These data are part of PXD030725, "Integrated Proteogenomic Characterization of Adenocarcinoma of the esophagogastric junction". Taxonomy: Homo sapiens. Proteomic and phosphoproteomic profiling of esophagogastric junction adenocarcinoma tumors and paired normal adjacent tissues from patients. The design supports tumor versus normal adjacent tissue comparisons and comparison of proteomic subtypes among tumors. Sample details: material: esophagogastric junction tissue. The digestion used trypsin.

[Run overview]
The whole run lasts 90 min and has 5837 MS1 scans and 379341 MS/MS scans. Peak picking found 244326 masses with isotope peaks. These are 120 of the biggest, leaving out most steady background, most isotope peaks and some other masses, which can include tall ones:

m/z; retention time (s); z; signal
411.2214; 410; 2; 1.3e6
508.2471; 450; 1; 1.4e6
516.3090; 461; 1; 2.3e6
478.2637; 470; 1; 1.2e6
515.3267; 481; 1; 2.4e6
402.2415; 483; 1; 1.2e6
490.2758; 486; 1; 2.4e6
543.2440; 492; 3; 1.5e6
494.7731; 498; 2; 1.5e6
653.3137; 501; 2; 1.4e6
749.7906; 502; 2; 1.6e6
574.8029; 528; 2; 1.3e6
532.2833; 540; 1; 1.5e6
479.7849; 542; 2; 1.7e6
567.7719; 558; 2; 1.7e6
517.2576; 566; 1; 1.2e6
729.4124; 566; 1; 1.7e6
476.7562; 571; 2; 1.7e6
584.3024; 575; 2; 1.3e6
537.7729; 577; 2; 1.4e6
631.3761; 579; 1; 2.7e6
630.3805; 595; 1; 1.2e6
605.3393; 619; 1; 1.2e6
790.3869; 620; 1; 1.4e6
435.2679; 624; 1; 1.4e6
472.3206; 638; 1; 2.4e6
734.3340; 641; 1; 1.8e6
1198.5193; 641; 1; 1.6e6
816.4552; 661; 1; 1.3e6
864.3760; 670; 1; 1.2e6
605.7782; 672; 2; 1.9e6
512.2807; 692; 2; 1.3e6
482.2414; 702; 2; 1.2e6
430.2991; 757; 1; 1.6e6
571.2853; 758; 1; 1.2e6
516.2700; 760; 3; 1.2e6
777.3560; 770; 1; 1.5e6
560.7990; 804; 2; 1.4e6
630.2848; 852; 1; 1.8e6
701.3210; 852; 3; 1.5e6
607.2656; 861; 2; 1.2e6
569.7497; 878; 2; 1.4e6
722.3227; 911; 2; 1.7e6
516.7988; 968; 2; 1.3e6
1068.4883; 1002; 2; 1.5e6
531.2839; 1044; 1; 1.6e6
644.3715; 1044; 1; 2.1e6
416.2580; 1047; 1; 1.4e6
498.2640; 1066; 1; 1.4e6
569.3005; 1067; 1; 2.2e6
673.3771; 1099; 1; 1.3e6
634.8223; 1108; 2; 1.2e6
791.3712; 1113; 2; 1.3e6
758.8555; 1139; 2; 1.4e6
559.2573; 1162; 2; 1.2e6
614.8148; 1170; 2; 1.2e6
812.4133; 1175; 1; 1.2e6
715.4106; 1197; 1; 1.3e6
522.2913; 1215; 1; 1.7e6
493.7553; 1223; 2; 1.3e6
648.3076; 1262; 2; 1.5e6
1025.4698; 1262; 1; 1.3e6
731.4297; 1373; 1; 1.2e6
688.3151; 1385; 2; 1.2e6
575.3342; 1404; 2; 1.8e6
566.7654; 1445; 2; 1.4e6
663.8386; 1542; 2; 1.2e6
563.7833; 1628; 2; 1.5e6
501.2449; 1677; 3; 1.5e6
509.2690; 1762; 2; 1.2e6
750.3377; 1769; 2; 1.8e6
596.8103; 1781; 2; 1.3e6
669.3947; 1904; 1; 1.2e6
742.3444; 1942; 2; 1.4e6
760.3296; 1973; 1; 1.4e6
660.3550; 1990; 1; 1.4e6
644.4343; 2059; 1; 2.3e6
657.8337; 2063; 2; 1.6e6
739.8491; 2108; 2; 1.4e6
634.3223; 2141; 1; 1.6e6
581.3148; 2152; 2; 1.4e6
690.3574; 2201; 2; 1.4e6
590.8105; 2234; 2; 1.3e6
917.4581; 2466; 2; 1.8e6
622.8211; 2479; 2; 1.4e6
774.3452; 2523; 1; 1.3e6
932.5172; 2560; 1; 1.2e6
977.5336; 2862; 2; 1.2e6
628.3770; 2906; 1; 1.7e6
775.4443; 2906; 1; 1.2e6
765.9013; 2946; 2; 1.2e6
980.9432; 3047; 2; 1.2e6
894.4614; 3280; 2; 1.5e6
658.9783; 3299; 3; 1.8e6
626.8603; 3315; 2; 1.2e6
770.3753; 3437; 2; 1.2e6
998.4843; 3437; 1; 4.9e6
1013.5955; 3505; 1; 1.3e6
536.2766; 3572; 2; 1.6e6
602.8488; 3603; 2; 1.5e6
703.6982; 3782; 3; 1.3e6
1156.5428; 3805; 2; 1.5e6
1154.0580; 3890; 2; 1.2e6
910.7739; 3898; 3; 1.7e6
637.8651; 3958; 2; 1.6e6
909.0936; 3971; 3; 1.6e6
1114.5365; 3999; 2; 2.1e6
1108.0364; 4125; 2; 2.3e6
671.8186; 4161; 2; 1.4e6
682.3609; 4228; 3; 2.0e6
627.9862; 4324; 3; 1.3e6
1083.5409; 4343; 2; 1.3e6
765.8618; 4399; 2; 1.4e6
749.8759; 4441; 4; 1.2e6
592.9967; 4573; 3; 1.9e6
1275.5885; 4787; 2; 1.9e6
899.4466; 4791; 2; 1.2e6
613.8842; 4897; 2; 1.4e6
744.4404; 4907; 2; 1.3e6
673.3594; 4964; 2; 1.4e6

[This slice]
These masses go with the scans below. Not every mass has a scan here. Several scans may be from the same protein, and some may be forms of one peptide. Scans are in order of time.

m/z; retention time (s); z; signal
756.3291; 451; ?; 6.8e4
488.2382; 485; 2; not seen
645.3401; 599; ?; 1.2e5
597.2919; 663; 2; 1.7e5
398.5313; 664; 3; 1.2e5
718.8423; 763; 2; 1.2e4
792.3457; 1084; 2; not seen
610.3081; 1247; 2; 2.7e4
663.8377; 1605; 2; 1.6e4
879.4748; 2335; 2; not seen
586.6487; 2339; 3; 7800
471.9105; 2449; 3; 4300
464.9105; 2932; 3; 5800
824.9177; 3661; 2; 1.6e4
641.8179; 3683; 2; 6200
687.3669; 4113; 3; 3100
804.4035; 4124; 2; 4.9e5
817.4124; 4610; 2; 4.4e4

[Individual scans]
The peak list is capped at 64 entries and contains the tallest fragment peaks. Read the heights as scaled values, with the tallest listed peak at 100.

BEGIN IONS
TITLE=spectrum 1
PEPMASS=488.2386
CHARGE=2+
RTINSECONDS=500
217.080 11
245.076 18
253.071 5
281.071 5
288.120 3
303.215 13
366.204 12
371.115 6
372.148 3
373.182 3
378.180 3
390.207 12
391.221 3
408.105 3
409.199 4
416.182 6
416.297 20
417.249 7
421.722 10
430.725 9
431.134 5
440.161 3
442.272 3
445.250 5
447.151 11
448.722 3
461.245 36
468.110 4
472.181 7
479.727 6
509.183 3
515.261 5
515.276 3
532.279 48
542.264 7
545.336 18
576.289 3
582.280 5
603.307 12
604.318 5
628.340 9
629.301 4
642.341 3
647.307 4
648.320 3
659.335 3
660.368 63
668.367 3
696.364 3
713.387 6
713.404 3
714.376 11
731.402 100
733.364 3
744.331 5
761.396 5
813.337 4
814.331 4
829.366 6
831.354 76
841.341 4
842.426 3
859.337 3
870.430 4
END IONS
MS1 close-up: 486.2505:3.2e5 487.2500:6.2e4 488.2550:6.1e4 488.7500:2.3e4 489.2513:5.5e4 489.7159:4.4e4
Matched peaks: 303.215 y2+ | 416.297 y3+ | 545.336 y4+ | 660.368 y5+ | 731.402 y6+ | 366.204 y6++ | 430.725 y7++ | 245.076 b2+ | 431.134 b4+ | 829.366 b7+ | 713.387 y6-H2O+ | 714.376 y6-NH3+ | 842.426 y7-H2O+ | 421.722 y7-H2O++ | 217.080 a2+ | 288.120 a3+ | 479.727 p-NH3++
Candidate peptides:
1) DEADELRK, probability 99%
Protein: Apolipoprotein L2 (APOL2, Q9BQE5)

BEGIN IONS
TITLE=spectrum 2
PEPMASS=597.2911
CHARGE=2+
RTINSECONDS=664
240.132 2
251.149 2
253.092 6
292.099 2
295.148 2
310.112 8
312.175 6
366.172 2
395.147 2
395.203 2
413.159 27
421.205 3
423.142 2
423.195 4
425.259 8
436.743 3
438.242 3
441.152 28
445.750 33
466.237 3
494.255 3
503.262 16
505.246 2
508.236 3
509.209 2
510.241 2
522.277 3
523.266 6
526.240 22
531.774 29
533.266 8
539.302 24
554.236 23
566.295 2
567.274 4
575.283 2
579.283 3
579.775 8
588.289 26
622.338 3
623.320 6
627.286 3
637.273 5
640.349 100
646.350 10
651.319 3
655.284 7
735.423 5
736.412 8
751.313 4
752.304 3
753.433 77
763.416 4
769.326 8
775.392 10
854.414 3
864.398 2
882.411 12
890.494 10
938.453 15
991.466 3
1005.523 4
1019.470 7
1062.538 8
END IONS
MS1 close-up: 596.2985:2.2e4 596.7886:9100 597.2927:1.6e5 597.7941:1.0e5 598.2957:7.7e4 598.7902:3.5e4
Matched peaks: 312.175 y2+ | 425.259 y3+ | 539.302 y4+ | 640.349 y5+ | 753.433 y6+ | 890.494 y7+ | 445.750 y7++ | 1005.523 y8+ | 503.262 y8++ | 1062.538 y9+ | 531.774 y9++ | 441.152 b4+ | 554.236 b5+ | 655.284 b6+ | 769.326 b7+ | 882.411 b8+ | 1019.470 b9+ | 510.241 b9++ | 295.148 y2-NH3+ | 522.277 y4-NH3+ | 622.338 y5-H2O+ | 623.320 y5-NH3+ | 735.423 y6-H2O+ | 736.412 y6-NH3+ | 436.743 y7-H2O++ | 494.255 y8-H2O++ | 423.142 b4-H2O+ | 637.273 b6-H2O+ | 751.313 b7-H2O+ | 752.304 b7-NH3+ | 864.398 b8-H2O+ | 413.159 a4+ | 526.240 a5+ | 627.286 a6+ | 854.414 a8+ | 588.289 p-H2O++ | 251.149 internal-HL | 253.092 internal-DH | 310.112 internal-GDH | 423.195 internal-GDHL | 466.237 internal-HLTN
Candidate peptides:
1) MGDHLTNLHR, probability 99%
Protein: Ferritin light chain (FTL, P02792)

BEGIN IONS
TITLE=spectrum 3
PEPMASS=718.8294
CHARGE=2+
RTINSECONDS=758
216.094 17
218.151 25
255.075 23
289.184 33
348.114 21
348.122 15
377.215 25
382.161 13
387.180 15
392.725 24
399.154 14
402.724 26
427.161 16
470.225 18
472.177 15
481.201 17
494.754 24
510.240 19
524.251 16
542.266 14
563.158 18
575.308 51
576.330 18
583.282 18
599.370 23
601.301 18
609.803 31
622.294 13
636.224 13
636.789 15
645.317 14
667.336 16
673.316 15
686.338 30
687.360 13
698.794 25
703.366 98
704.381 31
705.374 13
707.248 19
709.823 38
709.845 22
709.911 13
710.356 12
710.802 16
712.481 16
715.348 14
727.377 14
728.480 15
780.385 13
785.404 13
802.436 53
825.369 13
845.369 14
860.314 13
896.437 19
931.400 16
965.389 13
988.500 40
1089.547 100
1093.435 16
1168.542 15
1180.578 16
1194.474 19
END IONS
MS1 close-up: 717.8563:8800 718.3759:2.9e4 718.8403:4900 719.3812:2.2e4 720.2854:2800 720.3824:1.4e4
Matched peaks: 218.151 y2+ | 289.184 y3+ | 575.308 y6+ | 703.366 y7+ | 802.436 y8+ | 988.500 y10+ | 494.754 y10++ | 1089.547 y11+ | 609.803 y12++ | 348.122 b2+ | 686.338 y7-NH3+ | 785.404 y8-NH3+ | 392.725 y8-H2O++ | 709.823 p-H2O++
Candidate peptides:
1) W(+31.99)ETGEVQAQSAAK, probability 85%
Protein: Lymphocyte-specific protein 1 (LSP1, P33241)

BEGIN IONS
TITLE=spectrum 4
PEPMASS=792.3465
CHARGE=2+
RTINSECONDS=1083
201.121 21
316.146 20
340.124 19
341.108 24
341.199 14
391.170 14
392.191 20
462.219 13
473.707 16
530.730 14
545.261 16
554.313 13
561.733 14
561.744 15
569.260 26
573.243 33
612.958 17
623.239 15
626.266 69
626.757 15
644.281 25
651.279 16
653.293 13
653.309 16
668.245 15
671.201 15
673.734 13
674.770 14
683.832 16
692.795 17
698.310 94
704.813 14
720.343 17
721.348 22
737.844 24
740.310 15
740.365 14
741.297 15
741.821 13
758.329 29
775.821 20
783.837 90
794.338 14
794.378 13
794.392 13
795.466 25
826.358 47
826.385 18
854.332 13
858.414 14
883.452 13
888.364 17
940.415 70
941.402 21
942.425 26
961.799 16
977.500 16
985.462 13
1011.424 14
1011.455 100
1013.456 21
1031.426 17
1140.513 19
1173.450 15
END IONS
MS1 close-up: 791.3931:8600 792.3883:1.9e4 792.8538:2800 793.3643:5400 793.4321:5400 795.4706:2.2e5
Matched peaks: 569.260 y5+ | 698.310 y6+ | 826.358 y7+ | 940.415 y8+ | 1011.455 y9+ | 201.121 b2+ | 316.146 b3+ | 573.243 b5+ | 644.281 b6+ | 758.329 b7+ | 561.744 y10-NH3++ | 626.266 b6-H2O+ | 740.310 b7-H2O+ | 741.297 b7-NH3+ | 783.837 p-NH3++
Candidate peptides:
1) SLDEQANQENDALH, probability 99%
Protein: GTP-binding protein 10 (GTPBP10, A4D1E9)

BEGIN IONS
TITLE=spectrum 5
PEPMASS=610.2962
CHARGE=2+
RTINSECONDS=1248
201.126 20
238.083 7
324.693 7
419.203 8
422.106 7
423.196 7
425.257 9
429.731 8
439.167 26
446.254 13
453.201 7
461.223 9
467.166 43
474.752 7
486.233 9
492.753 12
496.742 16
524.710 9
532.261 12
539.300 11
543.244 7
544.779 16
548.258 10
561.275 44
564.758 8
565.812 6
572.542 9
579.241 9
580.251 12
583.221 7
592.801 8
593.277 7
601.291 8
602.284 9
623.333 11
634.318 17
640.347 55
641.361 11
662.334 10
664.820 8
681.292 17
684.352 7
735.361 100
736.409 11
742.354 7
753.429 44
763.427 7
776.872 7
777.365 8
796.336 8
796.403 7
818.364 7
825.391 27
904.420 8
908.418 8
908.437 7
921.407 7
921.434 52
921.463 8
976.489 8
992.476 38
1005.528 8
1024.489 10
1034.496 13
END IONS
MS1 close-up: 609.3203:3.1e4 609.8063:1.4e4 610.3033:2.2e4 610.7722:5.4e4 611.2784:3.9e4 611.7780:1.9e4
Matched peaks: no assignments
Candidate peptides: unknown

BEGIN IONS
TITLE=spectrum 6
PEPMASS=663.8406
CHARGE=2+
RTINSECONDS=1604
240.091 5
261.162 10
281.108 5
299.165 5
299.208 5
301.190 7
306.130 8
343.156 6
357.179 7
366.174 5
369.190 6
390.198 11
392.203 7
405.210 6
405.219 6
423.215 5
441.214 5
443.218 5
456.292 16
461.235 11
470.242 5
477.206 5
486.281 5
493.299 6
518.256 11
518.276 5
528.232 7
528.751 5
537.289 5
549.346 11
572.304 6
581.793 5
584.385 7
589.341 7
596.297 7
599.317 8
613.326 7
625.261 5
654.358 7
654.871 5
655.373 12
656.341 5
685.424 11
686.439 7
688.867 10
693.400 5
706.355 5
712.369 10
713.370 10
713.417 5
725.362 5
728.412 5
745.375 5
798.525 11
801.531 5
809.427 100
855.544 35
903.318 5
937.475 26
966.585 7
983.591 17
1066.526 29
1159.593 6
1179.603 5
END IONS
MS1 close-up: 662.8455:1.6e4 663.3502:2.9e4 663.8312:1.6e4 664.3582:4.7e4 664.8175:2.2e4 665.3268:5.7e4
Matched peaks: 470.242 y4+ | 712.369 y6+ | 809.427 y7+ | 405.219 y7++ | 937.475 y8+ | 1066.526 y9+ | 1179.603 y10+ | 261.162 b2+ | 390.198 b3+ | 518.256 b4+ | 581.793 y10-NH3++
Candidate peptides:
1) FLEQPEIHTGR, probability 99%
Protein: Zinc transporter 6 (SLC30A6, Q6NXT4)

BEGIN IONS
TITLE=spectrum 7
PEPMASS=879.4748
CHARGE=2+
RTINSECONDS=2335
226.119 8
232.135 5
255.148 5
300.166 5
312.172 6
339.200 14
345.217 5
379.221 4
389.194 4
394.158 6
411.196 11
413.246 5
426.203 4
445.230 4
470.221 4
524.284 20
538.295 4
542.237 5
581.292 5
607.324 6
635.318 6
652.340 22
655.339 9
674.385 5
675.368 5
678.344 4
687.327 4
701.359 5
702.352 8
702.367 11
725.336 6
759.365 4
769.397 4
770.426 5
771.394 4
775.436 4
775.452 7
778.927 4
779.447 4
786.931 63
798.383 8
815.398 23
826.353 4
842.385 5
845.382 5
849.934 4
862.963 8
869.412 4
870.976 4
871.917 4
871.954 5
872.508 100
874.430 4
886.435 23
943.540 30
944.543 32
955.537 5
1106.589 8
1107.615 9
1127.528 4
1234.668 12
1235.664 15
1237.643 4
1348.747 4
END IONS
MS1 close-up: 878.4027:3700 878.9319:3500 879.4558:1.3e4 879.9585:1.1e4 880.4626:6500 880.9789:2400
Matched peaks: 232.135 y2+ | 345.217 y3+ | 775.452 y7+ | 872.508 y8+ | 943.540 y9+ | 1106.589 y10+ | 1234.668 y12+ | 674.385 y13++ | 786.931 y15++ | 411.196 b4+ | 524.284 b5+ | 581.292 b6+ | 652.340 b7+ | 815.398 b8+ | 886.435 b9+ | 635.318 b7-NH3+ | 798.383 b8-NH3+ | 869.412 b9-NH3+ | 255.148 a3+ | 226.119 internal-PQ | 339.200 internal-PQL | 944.543 y9+ iso1 | 1235.664 y12+ iso1
Candidate peptides:
1) ANPQLGAYAPPPHVIGR, probability 90%
Protein: Apolipoprotein L2 (APOL2, Q9BQE5)

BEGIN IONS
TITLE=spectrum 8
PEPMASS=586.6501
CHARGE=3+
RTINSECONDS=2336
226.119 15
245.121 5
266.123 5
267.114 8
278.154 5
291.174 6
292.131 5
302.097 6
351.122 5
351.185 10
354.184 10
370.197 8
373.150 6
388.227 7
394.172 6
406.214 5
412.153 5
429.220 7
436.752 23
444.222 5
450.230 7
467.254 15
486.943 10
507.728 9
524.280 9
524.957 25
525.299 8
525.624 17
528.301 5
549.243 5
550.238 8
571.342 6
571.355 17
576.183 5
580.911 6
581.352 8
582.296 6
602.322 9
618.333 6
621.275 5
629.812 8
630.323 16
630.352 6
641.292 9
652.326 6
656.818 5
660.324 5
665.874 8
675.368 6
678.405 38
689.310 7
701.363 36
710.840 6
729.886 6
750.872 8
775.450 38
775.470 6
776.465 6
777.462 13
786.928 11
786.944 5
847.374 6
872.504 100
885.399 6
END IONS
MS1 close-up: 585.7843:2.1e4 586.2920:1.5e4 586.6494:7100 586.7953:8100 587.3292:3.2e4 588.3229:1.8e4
Same neutral mass as scan 7, at another charge and at about the same time. Recurring here: that scan's b5+, b7+, y7+, y8+ and y15++.
Matched peaks: 581.352 y5+ | 291.174 y5++ | 678.405 y6+ | 775.450 y7+ | 388.227 y7++ | 872.504 y8+ | 436.752 y8++ | 786.944 y15++ | 524.957 y15+++ | 524.280 b5+ | 652.326 b7+ | 665.874 y13-NH3++ | 729.886 y14-NH3++ | 394.172 b4-NH3+ | 429.220 internal-PPPH | 467.254 internal-PQLGA | 630.323 internal-PQLGAY
Candidate peptides:
1) ANPQLGAYAPPPHVIGR, probability 90%
Protein: Apolipoprotein L2 (APOL2, Q9BQE5)

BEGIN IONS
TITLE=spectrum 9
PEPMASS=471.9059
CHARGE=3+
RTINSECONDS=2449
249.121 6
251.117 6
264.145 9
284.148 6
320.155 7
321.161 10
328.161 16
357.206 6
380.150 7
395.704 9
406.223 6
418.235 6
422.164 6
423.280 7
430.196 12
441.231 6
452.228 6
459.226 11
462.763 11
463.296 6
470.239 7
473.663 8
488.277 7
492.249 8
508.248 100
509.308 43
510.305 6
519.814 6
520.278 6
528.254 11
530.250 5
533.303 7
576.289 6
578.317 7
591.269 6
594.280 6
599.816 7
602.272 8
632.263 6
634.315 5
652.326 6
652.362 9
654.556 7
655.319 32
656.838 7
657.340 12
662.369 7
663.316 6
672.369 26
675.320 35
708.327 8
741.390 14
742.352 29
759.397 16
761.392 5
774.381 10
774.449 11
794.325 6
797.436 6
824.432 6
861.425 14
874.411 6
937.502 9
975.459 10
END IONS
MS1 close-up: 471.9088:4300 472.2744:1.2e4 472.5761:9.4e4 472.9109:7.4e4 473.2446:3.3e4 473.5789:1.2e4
Matched peaks: 508.248 y4+ | 655.319 y5+ | 328.161 y5++ | 742.352 y6+ | 509.308 b5+ | 672.369 b6+ | 759.397 b7+ | 634.315 y11-H2O++ | 741.390 b7-H2O+
Candidate peptides:
1) KPSPVYSFGFER, probability 90%
Protein: Zinc transporter 6 (SLC30A6, Q6NXT4)
Apparently also in the isolation window: IVLDNSVFSEHR (3+, m/z 472.58): 528.254 y4+ | 675.320 y5+ | 774.381 y6+ | 975.459 y8+

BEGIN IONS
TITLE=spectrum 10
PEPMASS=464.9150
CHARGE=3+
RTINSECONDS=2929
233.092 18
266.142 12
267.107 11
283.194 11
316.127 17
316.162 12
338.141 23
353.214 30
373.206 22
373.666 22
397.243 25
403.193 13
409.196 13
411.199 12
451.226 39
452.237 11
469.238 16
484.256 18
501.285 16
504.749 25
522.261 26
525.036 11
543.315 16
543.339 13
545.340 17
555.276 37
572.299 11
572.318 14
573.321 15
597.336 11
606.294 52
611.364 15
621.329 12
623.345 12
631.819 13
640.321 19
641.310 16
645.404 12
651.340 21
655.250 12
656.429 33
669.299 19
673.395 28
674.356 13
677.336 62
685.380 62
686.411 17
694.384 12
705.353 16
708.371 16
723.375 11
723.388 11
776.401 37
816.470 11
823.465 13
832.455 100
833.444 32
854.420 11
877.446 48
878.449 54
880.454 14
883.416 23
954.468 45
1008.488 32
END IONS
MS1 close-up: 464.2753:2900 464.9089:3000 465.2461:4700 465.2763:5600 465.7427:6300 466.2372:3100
Matched peaks: 597.336 y5+ | 411.199 b6+ | 1008.488 b12+
Candidate peptides:
1) GAGGAPSQGLPDLPR, probability 60%
Protein: Transmembrane protein 229A (TMEM229A, B2RXF0), if the peptide is right

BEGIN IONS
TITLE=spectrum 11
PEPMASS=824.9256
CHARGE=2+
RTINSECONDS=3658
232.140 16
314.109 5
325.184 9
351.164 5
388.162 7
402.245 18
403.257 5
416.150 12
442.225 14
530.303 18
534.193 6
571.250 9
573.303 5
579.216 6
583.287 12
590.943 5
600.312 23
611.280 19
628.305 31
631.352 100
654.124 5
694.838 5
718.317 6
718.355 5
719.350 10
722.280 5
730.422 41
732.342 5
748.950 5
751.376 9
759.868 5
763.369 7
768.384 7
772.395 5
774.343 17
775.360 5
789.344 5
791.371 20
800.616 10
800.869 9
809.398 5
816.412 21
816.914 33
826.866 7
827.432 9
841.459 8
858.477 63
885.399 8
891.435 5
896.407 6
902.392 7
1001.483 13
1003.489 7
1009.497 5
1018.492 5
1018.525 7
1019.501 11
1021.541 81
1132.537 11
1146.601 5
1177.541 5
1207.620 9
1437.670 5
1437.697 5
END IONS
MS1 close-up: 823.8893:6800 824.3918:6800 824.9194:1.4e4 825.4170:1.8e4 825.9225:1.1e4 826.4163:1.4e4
Matched peaks: 232.140 y2+ | 402.245 y4+ | 530.303 y5+ | 631.352 y6+ | 730.422 y7+ | 858.477 y8+ | 1021.541 y9+ | 1207.620 y10+ | 768.384 y13++ | 442.225 b4+ | 628.305 b5+ | 791.371 b6+ | 1018.492 b8+ | 841.459 y8-NH3+ | 759.868 y13-NH3++ | 611.280 b5-NH3+ | 774.343 b6-NH3+ | 600.312 a5+ | 816.412 p-NH3++ | 579.216 internal-DNWY | 816.914 p-NH3++ iso1
Candidate peptides:
1) LVDNWYQVTQGIGR, probability 99%
Protein: Apolipoprotein L2 (APOL2, Q9BQE5)

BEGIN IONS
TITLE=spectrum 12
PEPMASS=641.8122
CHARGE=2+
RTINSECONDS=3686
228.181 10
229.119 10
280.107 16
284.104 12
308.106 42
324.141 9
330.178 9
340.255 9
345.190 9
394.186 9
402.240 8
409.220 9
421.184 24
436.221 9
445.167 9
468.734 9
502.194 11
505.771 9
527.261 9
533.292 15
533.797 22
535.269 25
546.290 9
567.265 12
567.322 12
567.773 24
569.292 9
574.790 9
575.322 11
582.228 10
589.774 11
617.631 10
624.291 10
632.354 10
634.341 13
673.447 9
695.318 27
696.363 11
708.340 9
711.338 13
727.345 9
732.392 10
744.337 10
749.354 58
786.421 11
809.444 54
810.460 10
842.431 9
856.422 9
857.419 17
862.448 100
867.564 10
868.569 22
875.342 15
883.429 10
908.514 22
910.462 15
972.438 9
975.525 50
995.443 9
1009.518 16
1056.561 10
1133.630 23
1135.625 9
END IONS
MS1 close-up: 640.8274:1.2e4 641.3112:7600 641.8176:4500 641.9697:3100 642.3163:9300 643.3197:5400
Matched peaks: 535.269 y4+ | 634.341 y5+ | 749.354 y6+ | 862.448 y7+ | 975.525 y8+ | 308.106 b2+ | 421.184 b3+ | 280.107 a2+
Candidate peptides:
1) FC(+57.02)ILDVC(+57.02)TVR, probability 99%
Protein: E3 ubiquitin-protein ligase TM129 (TMEM129, A0AVI4)

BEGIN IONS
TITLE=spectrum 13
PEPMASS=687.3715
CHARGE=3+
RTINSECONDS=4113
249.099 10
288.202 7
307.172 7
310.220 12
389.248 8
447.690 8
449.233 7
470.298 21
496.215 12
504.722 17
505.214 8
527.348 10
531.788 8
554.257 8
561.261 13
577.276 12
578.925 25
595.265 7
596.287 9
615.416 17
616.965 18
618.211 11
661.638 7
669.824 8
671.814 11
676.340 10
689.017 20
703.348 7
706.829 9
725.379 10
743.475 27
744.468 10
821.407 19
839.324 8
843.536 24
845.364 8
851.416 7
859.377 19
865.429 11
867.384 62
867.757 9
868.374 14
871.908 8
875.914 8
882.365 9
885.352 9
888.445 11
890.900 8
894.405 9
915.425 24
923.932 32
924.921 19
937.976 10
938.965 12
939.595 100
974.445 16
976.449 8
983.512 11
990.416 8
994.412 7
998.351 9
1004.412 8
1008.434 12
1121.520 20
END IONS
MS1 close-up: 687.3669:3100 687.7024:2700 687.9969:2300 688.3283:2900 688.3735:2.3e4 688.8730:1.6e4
Matched peaks: 288.202 y2+ | 389.248 y3+ | 615.416 y5+ | 743.475 y6+ | 939.595 y8+ | 470.298 y8++ | 1008.434 b9+ | 504.722 b9++ | 1121.520 b10+ | 561.261 b10++ | 249.099 b2-NH3+ | 577.276 b5-H2O+ | 990.416 b9-H2O+ | 496.215 b9-NH3++
Candidate peptides:
1) QHELSPDSNLPVQLLTIR, probability 90%
Protein: E3 ubiquitin-protein ligase TM129 (TMEM129, A0AVI4)

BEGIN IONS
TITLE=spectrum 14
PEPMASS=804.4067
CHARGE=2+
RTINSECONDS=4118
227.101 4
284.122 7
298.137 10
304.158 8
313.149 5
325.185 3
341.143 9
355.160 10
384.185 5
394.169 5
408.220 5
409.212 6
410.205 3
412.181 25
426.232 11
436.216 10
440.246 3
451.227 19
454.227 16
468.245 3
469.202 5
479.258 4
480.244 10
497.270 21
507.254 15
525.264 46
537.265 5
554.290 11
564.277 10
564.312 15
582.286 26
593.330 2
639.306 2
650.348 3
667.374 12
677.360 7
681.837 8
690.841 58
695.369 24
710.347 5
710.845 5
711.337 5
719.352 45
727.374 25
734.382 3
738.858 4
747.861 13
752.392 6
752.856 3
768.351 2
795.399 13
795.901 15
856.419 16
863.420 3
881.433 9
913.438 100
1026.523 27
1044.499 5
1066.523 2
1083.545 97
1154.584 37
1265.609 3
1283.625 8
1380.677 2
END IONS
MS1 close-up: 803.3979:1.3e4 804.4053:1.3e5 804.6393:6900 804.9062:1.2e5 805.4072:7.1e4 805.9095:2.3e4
Matched peaks: 304.158 y2+ | 451.227 y3+ | 564.312 y4+ | 727.374 y5+ | 856.419 y6+ | 913.438 y7+ | 1026.523 y8+ | 1083.545 y9+ | 1154.584 y10+ | 1283.625 y11+ | 1380.677 y12+ | 690.841 y12++ | 719.352 y13++ | 747.861 y14++ | 325.185 b4+ | 454.227 b5+ | 525.264 b6+ | 582.286 b7+ | 695.369 b8+ | 752.392 b9+ | 881.433 b10+ | 1044.499 b11+ | 710.347 y5-NH3+ | 1066.523 y9-NH3+ | 1265.609 y11-H2O+ | 681.837 y12-H2O++ | 710.845 y13-NH3++ | 738.858 y14-H2O++ | 436.216 b5-H2O+ | 507.254 b6-H2O+ | 564.277 b7-H2O+ | 677.360 b8-H2O+ | 734.382 b9-H2O+ | 863.420 b10-H2O+ | 426.232 a5+ | 497.270 a6+ | 554.290 a7+ | 667.374 a8+ | 795.399 p-H2O++ | 227.101 internal-PE | 284.122 internal-GPE | 298.137 internal-PEA | 341.143 internal-GGPE | 355.160 internal-GPEA | 468.245 internal-PEAGL | 795.901 p-H2O++ iso1
Candidate peptides:
1) LGGPEAGLGEYLFER, probability 99%
Protein: Ferritin light chain (FTL, P02792)

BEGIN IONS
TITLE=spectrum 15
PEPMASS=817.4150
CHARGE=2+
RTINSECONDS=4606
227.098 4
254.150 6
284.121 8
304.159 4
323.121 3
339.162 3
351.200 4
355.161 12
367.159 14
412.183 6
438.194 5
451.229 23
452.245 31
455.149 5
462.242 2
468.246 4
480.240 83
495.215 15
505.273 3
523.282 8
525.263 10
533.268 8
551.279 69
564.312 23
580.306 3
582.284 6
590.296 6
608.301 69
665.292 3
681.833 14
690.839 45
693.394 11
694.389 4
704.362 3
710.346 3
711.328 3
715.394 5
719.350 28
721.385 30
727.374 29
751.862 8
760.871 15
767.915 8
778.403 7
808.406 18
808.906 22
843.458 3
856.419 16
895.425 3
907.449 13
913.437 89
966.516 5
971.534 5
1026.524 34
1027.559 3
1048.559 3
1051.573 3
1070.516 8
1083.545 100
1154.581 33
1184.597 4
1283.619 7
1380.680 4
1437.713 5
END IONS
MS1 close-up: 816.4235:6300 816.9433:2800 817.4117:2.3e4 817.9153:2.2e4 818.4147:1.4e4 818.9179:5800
Compared with scan 14, the neutral mass is about 26.02 Da heavier. Recurring here: scan 14's y7+, y8+, y9+, y10+, y11+, y12+, y12++ and y13++. Moved by the same mass: that scan's b4+ to 351.200, b5+ to 480.240, b6+ to 551.279, b7+ to 608.301, b8+ to 721.385.
Matched peaks: 304.159 y2+ | 451.229 y3+ | 564.312 y4+ | 727.374 y5+ | 856.419 y6+ | 913.437 y7+ | 1026.524 y8+ | 1083.545 y9+ | 1154.581 y10+ | 1283.619 y11+ | 1380.680 y12+ | 690.839 y12++ | 1437.713 y13+ | 719.350 y13++ | 254.150 b3+ | 351.200 b4+ | 480.240 b5+ | 551.279 b6+ | 608.301 b7+ | 721.385 b8+ | 778.403 b9+ | 907.449 b10+ | 1070.516 b11+ | 710.346 y5-NH3+ | 895.425 y7-H2O+ | 681.833 y12-H2O++ | 533.268 b6-H2O+ | 590.296 b7-H2O+ | 452.245 a5+ | 523.282 a6+ | 580.306 a7+ | 693.394 a8+ | 808.406 p-H2O++ | 808.906 p-NH3++ | 284.121 internal-GPE | 355.161 internal-GPEA | 468.246 internal-PEAGL | 525.263 internal-PEAGLG
Candidate peptides:
1) (+26.02)-LGGPEAGLGEYLFER, probability 85%
Protein: Ferritin light chain (FTL, P02792)

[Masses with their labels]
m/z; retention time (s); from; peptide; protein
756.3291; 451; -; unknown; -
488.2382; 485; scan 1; DEADELRK; APOL2
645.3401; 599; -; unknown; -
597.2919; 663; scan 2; MGDHLTNLHR; FTL
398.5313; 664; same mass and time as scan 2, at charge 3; MGDHLTNLHR; FTL
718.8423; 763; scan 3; W(+31.99)ETGEVQAQSAAK; LSP1
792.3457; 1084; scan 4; SLDEQANQENDALH; GTPBP10
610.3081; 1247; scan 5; unknown; -
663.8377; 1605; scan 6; FLEQPEIHTGR; SLC30A6
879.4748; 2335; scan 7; ANPQLGAYAPPPHVIGR; APOL2
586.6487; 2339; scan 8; ANPQLGAYAPPPHVIGR; APOL2
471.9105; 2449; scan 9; KPSPVYSFGFER; SLC30A6
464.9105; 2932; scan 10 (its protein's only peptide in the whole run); GAGGAPSQGLPDLPR (uncertain); TMEM229A, if the peptide is right (rests on one peptide)
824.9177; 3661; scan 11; LVDNWYQVTQGIGR; APOL2
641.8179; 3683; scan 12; FC(+57.02)ILDVC(+57.02)TVR; TMEM129
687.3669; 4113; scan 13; QHELSPDSNLPVQLLTIR; TMEM129
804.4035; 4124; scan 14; LGGPEAGLGEYLFER; FTL
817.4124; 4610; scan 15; (+26.02)-LGGPEAGLGEYLFER; FTL

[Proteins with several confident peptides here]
- Scans 1, 7, 8 and 11: 3 peptides of Apolipoprotein L2 (APOL2, Q9BQE5). These scans cover residues 47-54, 209-222 and 232-248 of its 337 residues.
- Scans 2, 14 and 15: 2 peptides of Ferritin light chain (FTL, P02792). These scans cover residues 145-169 of its 175 residues.
- Scans 6 and 9: 2 peptides of Zinc transporter 6 (SLC30A6, Q6NXT4). These scans cover residues 87-98 and 126-136 of its 461 residues.
- Scans 12 and 13: 2 peptides of E3 ubiquitin-protein ligase TM129 (TMEM129, A0AVI4). These scans cover residues 196-213 and 353-362 of its 362 residues.